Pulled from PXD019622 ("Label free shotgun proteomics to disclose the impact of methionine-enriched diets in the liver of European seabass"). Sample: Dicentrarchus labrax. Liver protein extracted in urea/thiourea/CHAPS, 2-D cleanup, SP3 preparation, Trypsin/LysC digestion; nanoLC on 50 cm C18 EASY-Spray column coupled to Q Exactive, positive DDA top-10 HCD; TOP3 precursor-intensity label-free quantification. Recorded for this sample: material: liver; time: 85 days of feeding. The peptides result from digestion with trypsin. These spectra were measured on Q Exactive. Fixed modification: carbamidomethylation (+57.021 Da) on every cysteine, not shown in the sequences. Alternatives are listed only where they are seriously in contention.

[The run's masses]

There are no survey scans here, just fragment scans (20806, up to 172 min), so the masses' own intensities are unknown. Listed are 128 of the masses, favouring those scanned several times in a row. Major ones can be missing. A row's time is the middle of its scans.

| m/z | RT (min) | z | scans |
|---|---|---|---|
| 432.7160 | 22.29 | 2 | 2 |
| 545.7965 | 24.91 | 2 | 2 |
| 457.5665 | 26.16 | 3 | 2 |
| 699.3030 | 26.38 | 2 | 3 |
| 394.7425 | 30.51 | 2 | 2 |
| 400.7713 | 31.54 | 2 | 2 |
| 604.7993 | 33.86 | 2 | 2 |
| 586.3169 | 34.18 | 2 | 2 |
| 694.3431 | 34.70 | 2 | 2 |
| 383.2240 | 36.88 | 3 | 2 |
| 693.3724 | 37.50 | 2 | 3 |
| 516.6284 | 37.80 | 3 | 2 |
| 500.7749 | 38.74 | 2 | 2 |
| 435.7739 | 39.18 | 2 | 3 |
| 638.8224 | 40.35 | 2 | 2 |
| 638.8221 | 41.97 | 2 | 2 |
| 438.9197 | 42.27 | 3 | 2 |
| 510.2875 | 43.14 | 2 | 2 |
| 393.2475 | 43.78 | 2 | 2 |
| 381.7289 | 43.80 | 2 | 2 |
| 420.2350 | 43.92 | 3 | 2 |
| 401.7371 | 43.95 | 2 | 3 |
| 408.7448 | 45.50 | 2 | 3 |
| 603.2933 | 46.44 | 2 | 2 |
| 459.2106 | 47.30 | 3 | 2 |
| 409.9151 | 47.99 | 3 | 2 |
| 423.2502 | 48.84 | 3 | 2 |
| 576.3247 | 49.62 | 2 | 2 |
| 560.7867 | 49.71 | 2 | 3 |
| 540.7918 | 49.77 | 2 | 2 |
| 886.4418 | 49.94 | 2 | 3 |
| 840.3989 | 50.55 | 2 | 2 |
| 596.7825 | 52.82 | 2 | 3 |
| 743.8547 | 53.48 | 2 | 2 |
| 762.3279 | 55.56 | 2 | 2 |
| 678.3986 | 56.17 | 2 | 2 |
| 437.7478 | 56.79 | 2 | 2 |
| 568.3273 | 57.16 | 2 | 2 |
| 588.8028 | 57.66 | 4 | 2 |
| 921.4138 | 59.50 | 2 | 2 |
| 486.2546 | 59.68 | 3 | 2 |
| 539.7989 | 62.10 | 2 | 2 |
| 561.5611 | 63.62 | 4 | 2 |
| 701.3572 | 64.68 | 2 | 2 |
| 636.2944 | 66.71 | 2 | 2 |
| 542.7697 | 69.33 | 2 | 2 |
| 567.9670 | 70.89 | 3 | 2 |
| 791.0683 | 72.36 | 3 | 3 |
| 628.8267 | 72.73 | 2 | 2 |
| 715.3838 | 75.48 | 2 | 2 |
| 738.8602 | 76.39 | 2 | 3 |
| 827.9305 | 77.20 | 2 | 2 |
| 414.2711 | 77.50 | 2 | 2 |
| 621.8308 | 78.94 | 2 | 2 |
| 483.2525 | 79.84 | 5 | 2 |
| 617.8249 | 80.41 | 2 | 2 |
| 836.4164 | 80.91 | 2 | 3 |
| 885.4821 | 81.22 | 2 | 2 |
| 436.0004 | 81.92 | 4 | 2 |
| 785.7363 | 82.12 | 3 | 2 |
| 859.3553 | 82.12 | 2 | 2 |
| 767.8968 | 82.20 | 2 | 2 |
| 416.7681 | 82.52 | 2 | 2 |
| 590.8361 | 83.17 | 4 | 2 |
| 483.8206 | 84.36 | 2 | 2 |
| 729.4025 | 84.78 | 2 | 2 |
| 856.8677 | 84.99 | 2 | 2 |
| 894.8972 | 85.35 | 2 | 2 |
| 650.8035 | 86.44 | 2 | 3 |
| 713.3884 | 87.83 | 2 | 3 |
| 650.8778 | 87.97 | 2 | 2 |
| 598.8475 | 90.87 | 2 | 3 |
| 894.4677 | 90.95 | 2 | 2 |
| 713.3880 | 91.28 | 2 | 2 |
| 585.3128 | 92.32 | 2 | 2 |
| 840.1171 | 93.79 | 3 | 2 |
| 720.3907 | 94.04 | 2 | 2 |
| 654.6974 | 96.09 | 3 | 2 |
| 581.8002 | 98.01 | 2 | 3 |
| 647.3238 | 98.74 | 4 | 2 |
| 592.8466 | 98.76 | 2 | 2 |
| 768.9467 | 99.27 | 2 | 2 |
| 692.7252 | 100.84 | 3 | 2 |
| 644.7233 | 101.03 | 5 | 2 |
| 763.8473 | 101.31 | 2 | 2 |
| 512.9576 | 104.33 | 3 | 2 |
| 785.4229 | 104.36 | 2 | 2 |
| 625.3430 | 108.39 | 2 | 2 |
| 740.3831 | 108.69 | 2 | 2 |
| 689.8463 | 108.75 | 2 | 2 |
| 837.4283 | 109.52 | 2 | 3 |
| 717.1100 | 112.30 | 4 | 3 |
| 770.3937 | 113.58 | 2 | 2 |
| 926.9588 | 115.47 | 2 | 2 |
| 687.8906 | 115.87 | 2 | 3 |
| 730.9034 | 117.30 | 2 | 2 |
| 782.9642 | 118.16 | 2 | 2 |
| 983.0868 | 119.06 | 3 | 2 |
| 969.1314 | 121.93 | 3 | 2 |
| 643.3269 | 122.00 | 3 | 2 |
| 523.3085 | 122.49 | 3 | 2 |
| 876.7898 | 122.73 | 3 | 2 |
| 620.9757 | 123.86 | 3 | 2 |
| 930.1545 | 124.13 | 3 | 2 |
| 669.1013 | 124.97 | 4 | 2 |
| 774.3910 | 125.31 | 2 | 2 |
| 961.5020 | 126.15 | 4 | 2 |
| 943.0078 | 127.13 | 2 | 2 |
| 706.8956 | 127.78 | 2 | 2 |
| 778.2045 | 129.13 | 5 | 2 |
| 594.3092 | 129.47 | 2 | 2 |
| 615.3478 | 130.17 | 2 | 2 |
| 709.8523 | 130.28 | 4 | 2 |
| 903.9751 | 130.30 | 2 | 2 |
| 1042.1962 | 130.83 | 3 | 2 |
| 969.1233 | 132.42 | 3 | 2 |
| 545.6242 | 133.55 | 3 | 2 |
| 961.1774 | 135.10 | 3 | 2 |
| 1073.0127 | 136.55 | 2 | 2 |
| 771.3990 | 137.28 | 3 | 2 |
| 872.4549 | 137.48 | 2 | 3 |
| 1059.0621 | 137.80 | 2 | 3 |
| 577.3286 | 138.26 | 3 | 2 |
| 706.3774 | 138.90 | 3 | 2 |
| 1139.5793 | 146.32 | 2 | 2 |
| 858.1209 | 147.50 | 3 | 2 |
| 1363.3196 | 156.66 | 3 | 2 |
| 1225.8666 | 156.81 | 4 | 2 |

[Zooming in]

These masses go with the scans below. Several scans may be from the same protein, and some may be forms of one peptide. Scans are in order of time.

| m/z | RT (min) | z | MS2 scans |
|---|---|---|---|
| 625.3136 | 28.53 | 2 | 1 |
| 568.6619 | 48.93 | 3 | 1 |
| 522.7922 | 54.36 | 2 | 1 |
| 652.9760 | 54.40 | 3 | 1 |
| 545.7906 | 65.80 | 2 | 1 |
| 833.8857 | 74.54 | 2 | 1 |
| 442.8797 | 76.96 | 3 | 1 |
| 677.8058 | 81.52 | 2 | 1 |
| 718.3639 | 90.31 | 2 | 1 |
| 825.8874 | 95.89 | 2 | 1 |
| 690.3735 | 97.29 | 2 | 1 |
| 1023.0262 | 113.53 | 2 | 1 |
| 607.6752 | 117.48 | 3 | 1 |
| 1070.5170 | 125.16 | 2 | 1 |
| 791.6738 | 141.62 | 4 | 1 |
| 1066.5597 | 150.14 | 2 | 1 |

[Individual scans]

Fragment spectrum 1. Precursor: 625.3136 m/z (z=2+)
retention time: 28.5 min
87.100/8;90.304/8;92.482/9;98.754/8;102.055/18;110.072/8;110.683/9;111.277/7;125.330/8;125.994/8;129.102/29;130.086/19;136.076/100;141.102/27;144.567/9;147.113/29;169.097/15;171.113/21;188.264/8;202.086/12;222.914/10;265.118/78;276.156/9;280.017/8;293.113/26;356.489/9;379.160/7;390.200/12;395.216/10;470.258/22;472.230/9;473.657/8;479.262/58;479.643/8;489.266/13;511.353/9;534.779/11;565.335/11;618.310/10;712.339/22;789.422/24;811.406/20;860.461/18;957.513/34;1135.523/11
Matched peaks:
147.11  y1
565.34  y5
789.42  y7
395.22  y7++
860.46  y8
957.51  y9
479.26  y9++
293.11  b2
129.10  y1-H2O
130.09  y1-NH3
470.26  y9-H2O++
534.78  y10-H2O++
265.12  a2
141.10  internal PA-CO
169.10  internal PA
171.11  internal AV
102.06  immonium E
110.07  immonium H
136.08  immonium Y
Candidates:
1. YEPASHTFAVK (prob. 0.99)

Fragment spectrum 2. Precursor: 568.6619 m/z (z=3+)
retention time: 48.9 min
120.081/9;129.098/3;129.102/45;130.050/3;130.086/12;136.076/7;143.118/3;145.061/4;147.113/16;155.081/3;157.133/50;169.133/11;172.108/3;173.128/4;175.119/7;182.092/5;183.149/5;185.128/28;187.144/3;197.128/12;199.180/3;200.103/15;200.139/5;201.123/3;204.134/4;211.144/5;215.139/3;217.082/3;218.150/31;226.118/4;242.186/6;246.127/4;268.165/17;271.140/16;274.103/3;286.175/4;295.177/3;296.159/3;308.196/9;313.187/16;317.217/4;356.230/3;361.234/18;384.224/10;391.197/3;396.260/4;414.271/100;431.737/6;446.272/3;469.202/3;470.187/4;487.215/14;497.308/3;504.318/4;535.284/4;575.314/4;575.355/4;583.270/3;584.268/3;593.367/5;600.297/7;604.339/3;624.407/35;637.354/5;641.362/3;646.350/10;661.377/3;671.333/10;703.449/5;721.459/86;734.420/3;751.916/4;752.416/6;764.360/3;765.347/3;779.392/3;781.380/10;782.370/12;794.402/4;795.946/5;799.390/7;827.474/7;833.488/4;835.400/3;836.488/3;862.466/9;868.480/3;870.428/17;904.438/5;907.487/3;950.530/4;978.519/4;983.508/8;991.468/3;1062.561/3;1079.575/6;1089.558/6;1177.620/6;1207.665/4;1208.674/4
Matched peaks:
147.11  y1
218.15  y2
317.22  y3
414.27  y4
624.41  y6
721.46  y7
361.23  y7++
836.49  y8
950.53  y9
1079.58  y10
1207.67  y11
604.34  y11++
795.95  y15++
185.13  b2
313.19  b3
384.22  b4
497.31  b5
868.48  b8
983.51  b9
1177.62  b11
129.10  y1-H2O
130.09  y1-NH3
200.14  y2-H2O
201.12  y2-NH3
396.26  y4-H2O
751.92  y14-NH3++
295.18  b3-H2O
296.16  b3-NH3
1062.56  b10-H2O
157.13  a2
356.23  a4
169.13  internal PV-CO
172.11  internal AQ-CO
183.15  internal PI-CO
197.13  internal PV
200.10  internal AQ
211.14  internal PI
242.19  internal LK
268.17  internal PVA
271.14  internal AQA
308.20  internal PPI
487.22  internal KEND
504.32  internal PPIPV
575.36  internal PPIPVA
752.42  y14-NH3++ isotope
1208.67  y11 isotope
Candidates:
1. IAQALKENDPPIPVAK (prob. 0.99)

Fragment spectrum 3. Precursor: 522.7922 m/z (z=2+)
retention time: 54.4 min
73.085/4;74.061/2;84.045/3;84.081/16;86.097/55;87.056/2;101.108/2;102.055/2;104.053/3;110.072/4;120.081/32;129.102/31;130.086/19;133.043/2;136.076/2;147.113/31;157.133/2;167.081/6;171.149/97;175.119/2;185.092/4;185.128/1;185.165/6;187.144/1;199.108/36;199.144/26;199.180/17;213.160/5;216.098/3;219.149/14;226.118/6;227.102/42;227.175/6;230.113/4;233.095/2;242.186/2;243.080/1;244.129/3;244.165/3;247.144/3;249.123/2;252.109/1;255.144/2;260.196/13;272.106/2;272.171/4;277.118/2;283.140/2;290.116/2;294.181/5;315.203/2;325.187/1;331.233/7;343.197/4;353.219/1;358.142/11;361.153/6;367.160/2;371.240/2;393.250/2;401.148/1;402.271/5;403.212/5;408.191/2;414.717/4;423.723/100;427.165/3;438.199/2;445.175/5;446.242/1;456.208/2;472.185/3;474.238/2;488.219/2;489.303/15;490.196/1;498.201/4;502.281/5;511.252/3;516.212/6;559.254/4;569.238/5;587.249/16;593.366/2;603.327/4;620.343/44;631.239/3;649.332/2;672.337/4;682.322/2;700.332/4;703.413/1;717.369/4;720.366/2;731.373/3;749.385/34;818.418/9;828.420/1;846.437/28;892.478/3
Matched peaks:
147.11  y1
260.20  y2
331.23  y3
402.27  y4
489.30  y5
620.34  y6
749.39  y7
846.44  y8
423.72  y8++
199.14  b2
129.10  y1-H2O
130.09  y1-NH3
242.19  y2-H2O
731.37  y7-H2O
828.42  y8-H2O
414.72  y8-H2O++
171.15  a2
157.13  internal AL-CO
185.13  internal AL
199.11  internal PE-CO
227.10  internal PE
230.11  internal SAA
272.11  internal MSA-H2O
290.12  internal MSA
343.20  internal SAAL
358.14  internal PEM
361.15  internal MSAA
445.18  internal PEMS
516.21  internal PEMSA
587.25  internal PEMSAA
84.05  immonium E-H2O
84.08  immonium K-NH3
86.10  immonium L/I
101.11  immonium K
102.06  immonium E
104.05  immonium M
Candidates:
1. VVPEMSAALK (prob. 0.99)

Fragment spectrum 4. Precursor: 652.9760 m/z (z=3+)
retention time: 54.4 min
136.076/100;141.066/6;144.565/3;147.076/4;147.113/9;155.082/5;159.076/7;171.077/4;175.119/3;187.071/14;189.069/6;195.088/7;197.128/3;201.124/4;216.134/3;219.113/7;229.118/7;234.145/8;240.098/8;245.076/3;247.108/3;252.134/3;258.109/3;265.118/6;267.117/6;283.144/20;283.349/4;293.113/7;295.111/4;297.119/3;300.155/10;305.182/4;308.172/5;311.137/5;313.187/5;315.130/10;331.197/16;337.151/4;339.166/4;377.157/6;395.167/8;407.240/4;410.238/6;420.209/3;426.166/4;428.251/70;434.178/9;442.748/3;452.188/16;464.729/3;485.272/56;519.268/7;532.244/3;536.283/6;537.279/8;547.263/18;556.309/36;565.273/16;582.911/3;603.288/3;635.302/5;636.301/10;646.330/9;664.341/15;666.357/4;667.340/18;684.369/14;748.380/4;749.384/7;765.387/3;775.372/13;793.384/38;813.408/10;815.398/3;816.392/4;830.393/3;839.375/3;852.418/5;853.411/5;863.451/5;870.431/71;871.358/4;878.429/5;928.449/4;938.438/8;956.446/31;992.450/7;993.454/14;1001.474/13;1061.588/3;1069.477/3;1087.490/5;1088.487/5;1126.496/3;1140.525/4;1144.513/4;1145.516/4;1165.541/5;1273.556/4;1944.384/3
Matched peaks:
147.11  y1
234.15  y2
331.20  y3
428.25  y4
485.27  y5
556.31  y6
684.37  y7
813.41  y8
870.43  y9
1001.47  y10
258.11  b2
395.17  b3
452.19  b4
565.27  b5
283.14  b5++
664.34  b6
793.38  b7
956.45  b8
1087.49  b9
1144.51  b10
1273.56  b11
216.13  y2-H2O
313.19  y3-H2O
410.24  y4-H2O
666.36  y7-H2O
667.34  y7-NH3
852.42  y9-H2O
853.41  y9-NH3
240.10  b2-H2O
377.16  b3-H2O
434.18  b4-H2O
547.26  b5-H2O
646.33  b6-H2O
775.37  b7-H2O
938.44  b8-H2O
1069.48  b9-H2O
1126.50  b10-H2O
537.28  a5
765.39  a7
928.45  a8
155.08  internal GP
159.08  internal GE-CO
187.07  internal GE
189.07  internal MG
195.09  internal HG
201.12  internal VE-CO
229.12  internal VE
252.13  internal GPP
265.12  internal EY-CO
267.12  internal YM-CO
293.11  internal EY
295.11  internal YM
297.12  internal GEQ-H2O
308.17  internal HGI
315.13  internal GEQ
339.17  internal GPPS
407.24  internal HGIV
136.08  immonium Y
1088.49  b9 isotope
1145.52  b10 isotope
Candidates:
1. EQHGIVEYMGEQAGPPSK (prob. 0.99)

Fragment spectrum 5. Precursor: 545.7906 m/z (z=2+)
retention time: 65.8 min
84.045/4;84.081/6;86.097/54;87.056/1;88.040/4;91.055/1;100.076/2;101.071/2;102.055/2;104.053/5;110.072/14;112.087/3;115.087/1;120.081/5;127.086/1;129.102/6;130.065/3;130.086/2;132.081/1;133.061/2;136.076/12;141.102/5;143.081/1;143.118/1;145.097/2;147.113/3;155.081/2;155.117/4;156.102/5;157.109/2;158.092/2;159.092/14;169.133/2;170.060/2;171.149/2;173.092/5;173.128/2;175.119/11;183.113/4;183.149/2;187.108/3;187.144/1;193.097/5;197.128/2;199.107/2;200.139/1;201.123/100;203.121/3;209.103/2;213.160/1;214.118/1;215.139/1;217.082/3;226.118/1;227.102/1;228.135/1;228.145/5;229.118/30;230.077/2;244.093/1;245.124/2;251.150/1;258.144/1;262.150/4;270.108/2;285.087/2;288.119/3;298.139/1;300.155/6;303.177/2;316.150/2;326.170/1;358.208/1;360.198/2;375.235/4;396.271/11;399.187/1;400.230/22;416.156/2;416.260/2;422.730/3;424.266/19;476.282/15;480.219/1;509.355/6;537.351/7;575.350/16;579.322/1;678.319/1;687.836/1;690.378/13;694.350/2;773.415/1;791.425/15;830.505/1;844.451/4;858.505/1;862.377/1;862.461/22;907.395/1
Matched peaks:
175.12  y1
262.15  y2
375.24  y3
476.28  y4
575.35  y5
690.38  y6
791.43  y7
862.46  y8
229.12  b2
300.16  b3
157.11  y1-H2O
158.09  y1-NH3
245.12  y2-NH3
358.21  y3-NH3
773.42  y7-H2O
844.45  y8-H2O
422.73  y8-H2O++
88.04  a1
201.12  a2
145.10  internal AT-CO
155.08  internal AT-H2O
173.09  internal AT
187.14  internal TL-CO
197.13  internal TL-H2O
215.14  internal TL
217.08  internal TD
270.11  internal ATD-H2O
288.12  internal ATD
298.14  internal TDV-H2O
316.15  internal TDV
86.10  immonium L/I
112.09  immonium R-NH3
Candidates:
1. DIATDVTLSR (prob. 0.99)

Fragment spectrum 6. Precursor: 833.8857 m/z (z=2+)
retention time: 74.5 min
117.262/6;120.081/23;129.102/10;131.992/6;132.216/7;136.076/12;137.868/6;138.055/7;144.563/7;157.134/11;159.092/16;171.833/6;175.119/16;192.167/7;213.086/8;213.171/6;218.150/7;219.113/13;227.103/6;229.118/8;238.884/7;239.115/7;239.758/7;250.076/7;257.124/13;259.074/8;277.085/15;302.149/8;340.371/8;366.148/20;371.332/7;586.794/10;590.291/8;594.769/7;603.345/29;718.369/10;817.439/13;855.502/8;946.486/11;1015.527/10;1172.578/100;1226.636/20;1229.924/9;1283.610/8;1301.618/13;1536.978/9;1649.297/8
Matched peaks:
175.12  y1
603.35  y5
718.37  y6
817.44  y7
946.49  y8
1172.58  y10
586.79  y10++
1301.62  y11
219.11  b2
366.15  b3
1283.61  y11-H2O
302.15  b3-CH4SO
227.10  internal EP
229.12  internal EV
259.07  internal M(ox)E-H2O
277.09  internal M(ox)E
120.08  immonium F
Candidates:
1. FAM(ox)EPEEVDSEVLR (prob. 0.99)

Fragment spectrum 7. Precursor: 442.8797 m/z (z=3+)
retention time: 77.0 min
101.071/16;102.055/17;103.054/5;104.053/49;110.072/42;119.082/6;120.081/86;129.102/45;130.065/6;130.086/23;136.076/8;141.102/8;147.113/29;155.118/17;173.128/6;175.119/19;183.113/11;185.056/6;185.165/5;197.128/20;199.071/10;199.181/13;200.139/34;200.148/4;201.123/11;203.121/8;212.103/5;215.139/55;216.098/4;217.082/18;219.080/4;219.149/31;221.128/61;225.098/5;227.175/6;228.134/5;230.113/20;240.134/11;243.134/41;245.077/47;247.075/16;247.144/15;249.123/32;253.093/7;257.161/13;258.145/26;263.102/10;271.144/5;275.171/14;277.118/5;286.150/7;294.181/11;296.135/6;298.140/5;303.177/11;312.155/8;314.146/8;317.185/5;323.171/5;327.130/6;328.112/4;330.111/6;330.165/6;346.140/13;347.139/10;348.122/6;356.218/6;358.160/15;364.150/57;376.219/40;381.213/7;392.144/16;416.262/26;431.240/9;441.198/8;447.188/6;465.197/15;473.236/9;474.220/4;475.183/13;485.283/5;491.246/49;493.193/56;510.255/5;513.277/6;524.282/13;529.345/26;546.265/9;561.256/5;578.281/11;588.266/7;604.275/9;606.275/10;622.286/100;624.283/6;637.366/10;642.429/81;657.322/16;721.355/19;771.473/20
Matched peaks:
147.11  y1
275.17  y2
376.22  y3
491.25  y4
622.29  y5
721.36  y6
249.12  b2
364.15  b3
493.19  b4
606.28  b5
129.10  y1-H2O
130.09  y1-NH3
257.16  y2-H2O
258.15  y2-NH3
473.24  y4-H2O
474.22  y4-NH3
604.28  y5-H2O
346.14  b3-H2O
475.18  b4-H2O
588.27  b5-H2O
221.13  a2
465.20  a4
578.28  a5
330.11  internal MDT-H2O
348.12  internal MDT
358.16  internal DEI
392.14  internal FDE
447.19  internal VMDT
101.07  immonium Q
102.06  immonium E
104.05  immonium M
120.08  immonium F
Candidates:
1. TFDEIVMDTQK (prob. 0.99)

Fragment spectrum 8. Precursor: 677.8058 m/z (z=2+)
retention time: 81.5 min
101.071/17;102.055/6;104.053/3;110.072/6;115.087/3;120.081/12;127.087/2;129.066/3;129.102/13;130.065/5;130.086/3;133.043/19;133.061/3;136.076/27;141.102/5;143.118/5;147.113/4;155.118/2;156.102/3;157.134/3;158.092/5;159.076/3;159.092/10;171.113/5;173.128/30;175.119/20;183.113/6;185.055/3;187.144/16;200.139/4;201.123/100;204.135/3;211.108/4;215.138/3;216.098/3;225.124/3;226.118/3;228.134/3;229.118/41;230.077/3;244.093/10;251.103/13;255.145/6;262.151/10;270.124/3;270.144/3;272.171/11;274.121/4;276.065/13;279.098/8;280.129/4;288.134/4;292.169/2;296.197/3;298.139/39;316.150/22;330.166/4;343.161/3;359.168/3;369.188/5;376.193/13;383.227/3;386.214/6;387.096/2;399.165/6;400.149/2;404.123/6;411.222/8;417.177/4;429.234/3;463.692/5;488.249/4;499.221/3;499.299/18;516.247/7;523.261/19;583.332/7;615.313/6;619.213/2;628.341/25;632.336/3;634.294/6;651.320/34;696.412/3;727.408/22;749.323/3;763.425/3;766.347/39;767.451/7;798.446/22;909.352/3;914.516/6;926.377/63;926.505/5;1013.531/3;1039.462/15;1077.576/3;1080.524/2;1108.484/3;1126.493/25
Matched peaks:
175.12  y1
262.15  y2
376.19  y3
523.26  y4
651.32  y5
766.35  y6
926.38  y7
463.69  y7++
1039.46  y8
1126.49  y9
229.12  b2
316.15  b3
429.23  b4
158.09  y1-NH3
359.17  y3-NH3
634.29  y5-NH3
749.32  y6-NH3
909.35  y7-NH3
1108.48  y9-H2O
211.11  b2-H2O
298.14  b3-H2O
411.22  b4-H2O
201.12  a2
216.10  internal DQ-CO
244.09  internal DQ
274.12  internal LC
276.07  internal CD
404.12  internal CDQ
101.07  immonium Q
120.08  immonium F
133.04  immonium C(cam)
Candidates:
1. DLSLCDQFNSR (prob. 0.99)

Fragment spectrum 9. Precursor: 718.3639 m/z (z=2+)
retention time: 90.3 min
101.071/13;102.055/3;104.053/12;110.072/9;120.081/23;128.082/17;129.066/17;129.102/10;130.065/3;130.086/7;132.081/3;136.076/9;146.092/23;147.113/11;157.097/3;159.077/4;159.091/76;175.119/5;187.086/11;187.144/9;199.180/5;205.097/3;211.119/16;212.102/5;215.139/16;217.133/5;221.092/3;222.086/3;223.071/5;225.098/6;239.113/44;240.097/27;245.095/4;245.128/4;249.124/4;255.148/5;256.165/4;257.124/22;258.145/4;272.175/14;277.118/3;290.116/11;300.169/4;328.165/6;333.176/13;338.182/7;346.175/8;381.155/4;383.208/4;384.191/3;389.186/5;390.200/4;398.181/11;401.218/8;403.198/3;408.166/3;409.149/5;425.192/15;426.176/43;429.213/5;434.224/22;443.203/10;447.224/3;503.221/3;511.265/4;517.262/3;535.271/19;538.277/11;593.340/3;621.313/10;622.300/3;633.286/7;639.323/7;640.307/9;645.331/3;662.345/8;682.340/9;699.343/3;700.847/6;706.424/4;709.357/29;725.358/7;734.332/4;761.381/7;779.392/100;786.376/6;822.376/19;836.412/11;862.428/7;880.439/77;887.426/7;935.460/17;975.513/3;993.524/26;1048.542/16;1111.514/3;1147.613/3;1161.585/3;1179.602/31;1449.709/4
Matched peaks:
147.11  y1
333.18  y3
434.22  y4
535.27  y5
682.34  y6
779.39  y7
390.20  y7++
880.44  y8
993.52  y9
1179.60  y10
257.12  b2
443.20  b3
129.10  y1-H2O
130.09  y1-NH3
258.15  y2-H2O
517.26  y5-H2O
761.38  y7-H2O
862.43  y8-H2O
975.51  y9-H2O
1161.59  y10-H2O
645.33  y11-H2O++
239.11  b2-H2O
240.10  b2-NH3
425.19  b3-H2O
426.18  b3-NH3
538.28  b4-H2O
639.32  b5-H2O
640.31  b5-NH3
101.07  a1
709.36  prec-H2O++
159.08  internal TG
187.14  internal IT-CO
215.14  internal IT
217.13  internal PF-CO
245.13  internal PF
249.12  internal FT
272.18  internal WI-CO
300.17  internal WI
328.17  internal TPF-H2O
346.18  internal TPF
383.21  internal WIT-H2O
401.22  internal WIT
447.22  internal TPFT
633.29  internal PFTTGE
102.06  immonium E
120.08  immonium F
159.09  immonium W
Candidates:
1. QQWITPFTTGEK (prob. 0.99)

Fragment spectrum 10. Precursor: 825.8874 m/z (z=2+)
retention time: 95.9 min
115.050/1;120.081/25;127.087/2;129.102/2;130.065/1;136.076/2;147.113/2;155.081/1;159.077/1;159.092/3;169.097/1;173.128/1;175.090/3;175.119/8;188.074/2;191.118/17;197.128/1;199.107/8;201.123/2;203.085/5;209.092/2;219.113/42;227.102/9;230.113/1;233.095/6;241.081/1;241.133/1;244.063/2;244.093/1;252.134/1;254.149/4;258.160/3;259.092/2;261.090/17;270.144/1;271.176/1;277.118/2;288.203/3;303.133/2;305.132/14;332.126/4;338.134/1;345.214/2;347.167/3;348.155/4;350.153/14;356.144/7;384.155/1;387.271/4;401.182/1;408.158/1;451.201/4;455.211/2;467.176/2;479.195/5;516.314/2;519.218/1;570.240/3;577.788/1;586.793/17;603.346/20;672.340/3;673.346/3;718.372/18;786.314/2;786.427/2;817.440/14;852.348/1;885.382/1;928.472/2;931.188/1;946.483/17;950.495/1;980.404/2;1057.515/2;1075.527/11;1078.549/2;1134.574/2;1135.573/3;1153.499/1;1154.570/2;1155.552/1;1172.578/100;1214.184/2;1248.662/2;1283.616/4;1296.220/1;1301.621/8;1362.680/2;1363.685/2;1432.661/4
Against scan 6, this peptide measures about 16.00 Da lighter. Recurring here: scan 6's y1, y5, y6, y7, y8, y10, y10++ and y11. Shifted by that mass: scan 6's b3 to 350.15.
Matched peaks:
175.12  y1
288.20  y2
387.27  y3
516.31  y4
603.35  y5
718.37  y6
817.44  y7
946.48  y8
1075.53  y9
1172.58  y10
586.79  y10++
1301.62  y11
1432.66  y12
219.11  b2
350.15  b3
479.20  b4
271.18  y2-NH3
928.47  y8-H2O
1057.52  y9-H2O
1154.57  y10-H2O
1155.55  y10-NH3
577.79  y10-H2O++
1283.62  y11-H2O
191.12  a2
451.20  a4
175.09  internal AM-CO
199.11  internal EP-CO
203.09  internal AM
209.09  internal EP-H2O
227.10  internal EP
233.10  internal ME-CO
241.08  internal EE-H2O
259.09  internal EE
261.09  internal ME
332.13  internal AME
338.13  internal EPE-H2O
356.14  internal EPE
455.21  internal PEEV
570.24  internal PEEVD
120.08  immonium F
Candidates:
1. FAMEPEEVDSEVLR (prob. 0.99)

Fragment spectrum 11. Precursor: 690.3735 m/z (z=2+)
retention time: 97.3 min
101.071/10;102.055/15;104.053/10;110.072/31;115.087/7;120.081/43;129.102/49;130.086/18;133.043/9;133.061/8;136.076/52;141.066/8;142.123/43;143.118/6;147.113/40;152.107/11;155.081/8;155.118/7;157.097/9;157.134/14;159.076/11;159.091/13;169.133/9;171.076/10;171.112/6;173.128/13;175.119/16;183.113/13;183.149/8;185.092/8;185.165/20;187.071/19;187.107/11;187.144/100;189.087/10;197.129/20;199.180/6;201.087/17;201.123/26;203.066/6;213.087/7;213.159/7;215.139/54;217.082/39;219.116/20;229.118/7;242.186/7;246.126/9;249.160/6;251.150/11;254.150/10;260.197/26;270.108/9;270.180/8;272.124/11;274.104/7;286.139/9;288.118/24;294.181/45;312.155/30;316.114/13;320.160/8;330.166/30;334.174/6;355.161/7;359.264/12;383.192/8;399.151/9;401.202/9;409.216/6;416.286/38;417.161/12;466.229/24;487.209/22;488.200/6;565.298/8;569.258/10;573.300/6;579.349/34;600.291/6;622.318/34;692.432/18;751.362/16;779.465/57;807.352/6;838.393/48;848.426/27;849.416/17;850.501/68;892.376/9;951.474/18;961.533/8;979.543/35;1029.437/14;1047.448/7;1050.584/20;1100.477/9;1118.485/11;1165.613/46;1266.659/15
Matched peaks:
147.11  y1
260.20  y2
359.26  y3
416.29  y4
579.35  y5
692.43  y6
779.47  y7
850.50  y8
979.54  y9
1050.58  y10
1165.61  y11
1266.66  y12
215.14  b2
330.17  b3
401.20  b4
129.10  y1-H2O
130.09  y1-NH3
242.19  y2-H2O
961.53  y9-H2O
197.13  b2-H2O
312.16  b3-H2O
383.19  b4-H2O
187.14  a2
141.07  internal AS-H2O
157.10  internal GV
159.08  internal AS
173.13  internal SL-CO
183.11  internal SL-H2O
185.17  internal VL-CO
187.07  internal DA
189.09  internal TD-CO
201.09  internal AE
201.12  internal SL
213.16  internal VL
217.08  internal TD
270.11  internal TDA-H2O
270.18  internal GVL
272.12  internal AEA
288.12  internal TDA
316.11  internal DAE
320.16  internal YGV
334.17  internal LYG
417.16  internal TDAE
102.06  immonium E
136.08  immonium Y
Candidates:
1. ITDAEASLYGVLK (prob. 0.99)

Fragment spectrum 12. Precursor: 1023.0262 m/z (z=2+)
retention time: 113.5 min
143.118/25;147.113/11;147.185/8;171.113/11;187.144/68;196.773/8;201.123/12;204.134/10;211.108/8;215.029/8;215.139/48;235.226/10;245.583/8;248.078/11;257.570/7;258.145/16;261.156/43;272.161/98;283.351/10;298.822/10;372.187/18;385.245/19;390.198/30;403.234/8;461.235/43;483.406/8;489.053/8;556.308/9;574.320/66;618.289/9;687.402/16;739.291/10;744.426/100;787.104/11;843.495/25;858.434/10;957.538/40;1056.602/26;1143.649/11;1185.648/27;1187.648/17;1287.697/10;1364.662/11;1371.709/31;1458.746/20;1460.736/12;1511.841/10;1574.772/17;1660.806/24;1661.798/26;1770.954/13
Matched peaks:
147.11  y1
204.13  y2
261.16  y3
390.20  y4
461.24  y5
574.32  y6
687.40  y7
744.43  y8
843.50  y9
957.54  y10
1056.60  y11
1185.65  y12
1371.71  y14
1458.75  y15
1660.81  y17
215.14  b2
272.16  b3
385.25  b4
372.19  y4-H2O
556.31  y6-H2O
187.14  a2
143.12  internal LG-CO
171.11  internal LG
201.12  internal LS
258.15  internal GLS
1661.80  y17 isotope
Candidates:
1. TLGLSDSGEEVNVGILAEGGK (prob. 0.99)

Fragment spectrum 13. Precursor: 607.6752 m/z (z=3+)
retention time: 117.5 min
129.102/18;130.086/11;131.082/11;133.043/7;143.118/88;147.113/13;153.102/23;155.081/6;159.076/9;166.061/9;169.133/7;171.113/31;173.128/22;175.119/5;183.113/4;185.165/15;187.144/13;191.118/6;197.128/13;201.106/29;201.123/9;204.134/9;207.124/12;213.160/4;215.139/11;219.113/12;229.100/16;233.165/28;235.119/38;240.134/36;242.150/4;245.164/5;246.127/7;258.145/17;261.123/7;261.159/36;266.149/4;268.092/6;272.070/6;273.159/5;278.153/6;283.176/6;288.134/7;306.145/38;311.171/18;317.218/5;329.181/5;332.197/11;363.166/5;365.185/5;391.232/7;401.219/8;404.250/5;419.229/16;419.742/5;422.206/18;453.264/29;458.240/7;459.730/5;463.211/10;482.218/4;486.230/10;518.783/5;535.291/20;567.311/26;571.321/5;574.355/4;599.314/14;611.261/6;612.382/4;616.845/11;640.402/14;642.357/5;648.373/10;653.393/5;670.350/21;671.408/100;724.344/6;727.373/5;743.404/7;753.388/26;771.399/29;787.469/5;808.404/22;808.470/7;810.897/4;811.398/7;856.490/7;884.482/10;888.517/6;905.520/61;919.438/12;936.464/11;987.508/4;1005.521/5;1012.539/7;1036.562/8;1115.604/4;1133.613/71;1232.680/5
Matched peaks:
147.11  y1
204.13  y2
317.22  y3
404.25  y4
574.36  y6
671.41  y7
808.47  y8
905.52  y9
453.26  y9++
1036.56  y10
518.78  y10++
1133.61  y11
567.31  y11++
1232.68  y12
616.85  y12++
171.11  b2
258.15  b3
329.18  b4
129.10  y1-H2O
130.09  y1-NH3
653.39  y7-H2O
1115.60  y11-H2O
153.10  b2-H2O
240.13  b3-H2O
311.17  b4-H2O
458.24  b5-H2O
571.32  b6-H2O
143.12  a2
131.08  internal SA-CO
155.08  internal PG
159.08  internal SA
169.13  internal VP-CO
173.13  internal IS-CO
183.11  internal IS-H2O
185.17  internal LV-CO
191.12  internal AF-CO
197.13  internal VP
201.11  internal PM-CO
201.12  internal IS
207.12  internal PH-CO
213.16  internal LV
219.11  internal AF
229.10  internal PM
233.17  internal FL-CO
235.12  internal PH
261.16  internal FL
288.13  internal SAF-H2O
306.15  internal SAF
332.20  internal AFL
419.23  internal ISAF
463.21  internal PMPH
Candidates:
1. GISAFLVPMPHPGLSLGK (prob. 0.99)

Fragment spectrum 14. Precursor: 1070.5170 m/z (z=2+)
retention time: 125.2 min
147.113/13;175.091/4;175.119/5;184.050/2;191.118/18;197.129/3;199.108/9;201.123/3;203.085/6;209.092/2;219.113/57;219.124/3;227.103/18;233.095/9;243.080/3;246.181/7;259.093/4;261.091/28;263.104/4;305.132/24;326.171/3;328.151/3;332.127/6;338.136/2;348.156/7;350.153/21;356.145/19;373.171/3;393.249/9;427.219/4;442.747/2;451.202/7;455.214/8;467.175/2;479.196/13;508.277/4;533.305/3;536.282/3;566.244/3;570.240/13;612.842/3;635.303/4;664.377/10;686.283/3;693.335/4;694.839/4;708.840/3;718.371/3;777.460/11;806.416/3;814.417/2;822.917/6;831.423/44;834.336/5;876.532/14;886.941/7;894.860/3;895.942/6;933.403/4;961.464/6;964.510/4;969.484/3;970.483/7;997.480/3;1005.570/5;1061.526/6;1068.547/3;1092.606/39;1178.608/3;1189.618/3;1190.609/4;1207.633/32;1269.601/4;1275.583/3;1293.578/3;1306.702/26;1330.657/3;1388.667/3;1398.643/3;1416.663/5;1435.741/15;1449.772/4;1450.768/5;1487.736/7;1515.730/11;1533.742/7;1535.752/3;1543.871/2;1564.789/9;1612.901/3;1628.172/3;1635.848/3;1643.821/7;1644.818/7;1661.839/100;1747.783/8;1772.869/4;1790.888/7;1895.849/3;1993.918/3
Relative to scan 10, the neutral mass is about 489.26 Da heavier. The peaks in common include that scan's b2, b3 and b4. Shifted by that mass: that scan's y1 to 664.38 (y5 here), y2 to 777.46 (y6 here), y3 to 876.53 (y7 here), y4 to 1005.57 (y8 here), y5 to 1092.61 (y9 here).
Matched peaks:
147.11  y1
246.18  y2
393.25  y3
508.28  y4
664.38  y5
777.46  y6
876.53  y7
1005.57  y8
1092.61  y9
1207.63  y10
1306.70  y11
1435.74  y12
718.37  y12++
1564.79  y13
1661.84  y14
831.42  y14++
1790.89  y15
895.94  y15++
961.46  y16++
219.11  b2
350.15  b3
479.20  b4
834.34  b7
933.40  b8
1747.78  b15
1993.92  b17
1189.62  y10-H2O
1190.61  y10-NH3
1643.82  y14-H2O
1644.82  y14-NH3
822.92  y14-NH3++
1772.87  y15-H2O
886.94  y15-H2O++
191.12  a2
451.20  a4
175.09  internal AM-CO
199.11  internal EP-CO
203.09  internal AM
209.09  internal EP-H2O
227.10  internal EP
233.10  internal ME-CO
243.08  internal ME-H2O
259.09  internal EE
261.09  internal ME
263.10  internal DF
332.13  internal AME
338.14  internal EPE-H2O
356.15  internal EPE
455.21  internal PEEV
570.24  internal PEEVD
Candidates:
1. FAMEPEEVDSEVLRDFVK (prob. 0.99)

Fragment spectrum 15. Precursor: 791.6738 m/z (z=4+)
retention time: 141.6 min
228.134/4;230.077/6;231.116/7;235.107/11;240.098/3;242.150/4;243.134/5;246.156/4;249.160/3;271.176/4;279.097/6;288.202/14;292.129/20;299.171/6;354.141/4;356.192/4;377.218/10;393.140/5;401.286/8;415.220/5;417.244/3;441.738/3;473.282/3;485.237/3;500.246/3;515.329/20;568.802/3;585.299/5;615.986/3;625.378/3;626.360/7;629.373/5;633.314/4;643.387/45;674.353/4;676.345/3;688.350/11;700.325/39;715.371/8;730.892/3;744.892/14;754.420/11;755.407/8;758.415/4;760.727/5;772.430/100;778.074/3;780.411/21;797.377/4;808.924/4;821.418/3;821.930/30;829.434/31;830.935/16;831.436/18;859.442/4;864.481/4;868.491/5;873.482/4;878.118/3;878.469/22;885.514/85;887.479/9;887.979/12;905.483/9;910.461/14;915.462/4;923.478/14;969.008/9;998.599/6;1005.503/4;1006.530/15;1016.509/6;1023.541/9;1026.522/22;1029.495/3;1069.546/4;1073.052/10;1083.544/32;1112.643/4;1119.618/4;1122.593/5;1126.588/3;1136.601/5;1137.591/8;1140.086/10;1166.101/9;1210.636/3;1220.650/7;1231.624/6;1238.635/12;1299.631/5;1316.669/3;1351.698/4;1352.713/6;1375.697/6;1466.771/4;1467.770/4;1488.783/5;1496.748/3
Matched peaks:
288.20  y2
401.29  y3
515.33  y4
643.39  y5
772.43  y6
885.51  y7
998.60  y8
1112.64  y9
585.30  b5
700.33  b6
797.38  b7
910.46  b8
1023.54  b9
1137.59  b10
1238.64  b11
1375.70  b12
688.35  b12++
1488.78  b13
744.89  b13++
780.41  b14++
830.94  b15++
887.48  b16++
969.01  b17++
1026.52  b18++
1083.54  b19++
1140.09  b20++
271.18  y2-NH3
626.36  y5-NH3
754.42  y6-H2O
755.41  y6-NH3
868.49  y7-NH3
1210.64  y10-NH3
821.93  b15-H2O++
878.47  b16-H2O++
1316.67  b23-NH3++
228.13  internal IN
230.08  internal DN
243.13  internal EL
279.10  internal YD
356.19  internal QNL
393.14  internal YDN
485.24  internal LEQN
500.25  internal LRDD
831.44  b15++ isotope
887.98  b16++ isotope
Candidates:
1. AELRDDPIINTHLATLYDNLLEQNLIR (prob. 0.99)
Likely interfering peptide: YAGLQGLMSVLADIRPNNDLGHPVCANLR, 4+, precursor 791.91. Ions: b2 235.11, b3 292.13, y4 473.28, y5 633.31, y7 829.43, y10 1136.60

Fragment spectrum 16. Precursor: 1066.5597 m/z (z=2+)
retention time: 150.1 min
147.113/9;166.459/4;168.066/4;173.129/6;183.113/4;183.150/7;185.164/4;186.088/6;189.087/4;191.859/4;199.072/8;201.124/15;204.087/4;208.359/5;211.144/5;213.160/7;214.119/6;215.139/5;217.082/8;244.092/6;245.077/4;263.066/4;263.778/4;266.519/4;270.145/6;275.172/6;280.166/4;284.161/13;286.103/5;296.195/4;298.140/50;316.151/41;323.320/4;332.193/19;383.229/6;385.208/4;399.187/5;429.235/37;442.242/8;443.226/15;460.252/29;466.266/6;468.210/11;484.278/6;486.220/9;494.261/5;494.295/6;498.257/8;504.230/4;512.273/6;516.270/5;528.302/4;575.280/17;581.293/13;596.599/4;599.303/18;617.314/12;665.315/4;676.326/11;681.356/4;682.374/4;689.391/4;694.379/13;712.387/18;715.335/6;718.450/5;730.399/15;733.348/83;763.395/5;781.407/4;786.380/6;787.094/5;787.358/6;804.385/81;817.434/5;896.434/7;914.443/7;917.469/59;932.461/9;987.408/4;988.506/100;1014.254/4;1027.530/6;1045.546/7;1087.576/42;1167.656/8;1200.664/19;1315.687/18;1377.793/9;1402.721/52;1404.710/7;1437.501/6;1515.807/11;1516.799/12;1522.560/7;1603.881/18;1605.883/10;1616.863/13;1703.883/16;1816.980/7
Matched peaks:
147.11  y1
275.17  y2
332.19  y3
460.25  y4
575.28  y5
676.33  y6
733.35  y7
804.39  y8
917.47  y9
988.51  y10
1087.58  y11
1200.66  y12
1315.69  y13
1402.72  y14
1515.81  y15
1616.86  y16
1703.88  y17
1816.98  y18
217.08  b2
316.15  b3
429.24  b4
516.27  b5
617.31  b6
730.40  b7
817.43  b8
932.46  b9
1045.55  b10
442.24  y4-H2O
443.23  y4-NH3
715.34  y7-H2O
786.38  y8-H2O
787.36  y8-NH3
199.07  b2-H2O
298.14  b3-H2O
498.26  b5-H2O
599.30  b6-H2O
712.39  b7-H2O
914.44  b9-H2O
1027.53  b10-H2O
189.09  a2
173.13  internal TV-CO
183.11  internal TV-H2O
185.16  internal VL-CO
186.09  internal QG
201.12  internal TV
213.16  internal VL
215.14  internal TL
244.09  internal DQ
1516.80  y15 isotope
Candidates:
1. DTVLSTLSDLVALAGTDQGQK (prob. 0.99)

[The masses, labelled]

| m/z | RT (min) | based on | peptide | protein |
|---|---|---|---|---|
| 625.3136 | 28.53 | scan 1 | YEPASHTFAVK | PDIA4 |
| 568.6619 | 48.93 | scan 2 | IAQALKENDPPIPVAK | PDIA4 |
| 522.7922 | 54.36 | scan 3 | VVPEMSAALK | etfa |
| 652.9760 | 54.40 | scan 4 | EQHGIVEYMGEQAGPPSK | PDIA4 |
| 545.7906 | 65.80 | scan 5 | DIATDVTLSR | apoba |
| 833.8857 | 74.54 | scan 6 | FAM(ox)EPEEVDSEVLR | PDIA4 |
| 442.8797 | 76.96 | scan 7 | TFDEIVMDTQK | PDIA4 |
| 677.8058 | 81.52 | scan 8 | DLSLCDQFNSR | apoba |
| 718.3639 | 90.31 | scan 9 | QQWITPFTTGEK | acads |
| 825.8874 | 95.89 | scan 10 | FAMEPEEVDSEVLR | PDIA4 |
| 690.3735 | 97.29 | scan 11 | ITDAEASLYGVLK | apoba |
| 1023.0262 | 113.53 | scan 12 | TLGLSDSGEEVNVGILAEGGK | PDIA4 |
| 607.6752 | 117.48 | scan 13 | GISAFLVPMPHPGLSLGK | acads |
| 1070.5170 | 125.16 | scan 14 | FAMEPEEVDSEVLRDFVK | PDIA4 |
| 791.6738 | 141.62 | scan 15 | AELRDDPIINTHLATLYDNLLEQNLIR | PSMD11 |
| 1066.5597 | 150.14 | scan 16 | DTVLSTLSDLVALAGTDQGQK | apoba |

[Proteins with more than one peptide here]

- Scans 1, 2, 4, 6, 7, 10, 12 and 14: 7 peptides of Protein disulfide-isomerase A4 (PDIA4, E6ZII6). These scans cover residues 102-117, 269-286, 365-375, 462-482, 484-501 and 532-542 of its 643 residues.
- Scans 5, 8, 11 and 16: 4 peptides of Apolipoprotein Ba (apoba, A0A8C4DSJ0). These scans cover residues 184-204, 309-329 and 1682-1694 of its 4412 residues.
- Scans 9 and 13: 2 peptides of Short-chain specific acyl-CoA dehydrogenase, mitochondrial (acads, A0A8C4H9R0). These scans cover residues 147-158 and 219-236 of its 422 residues.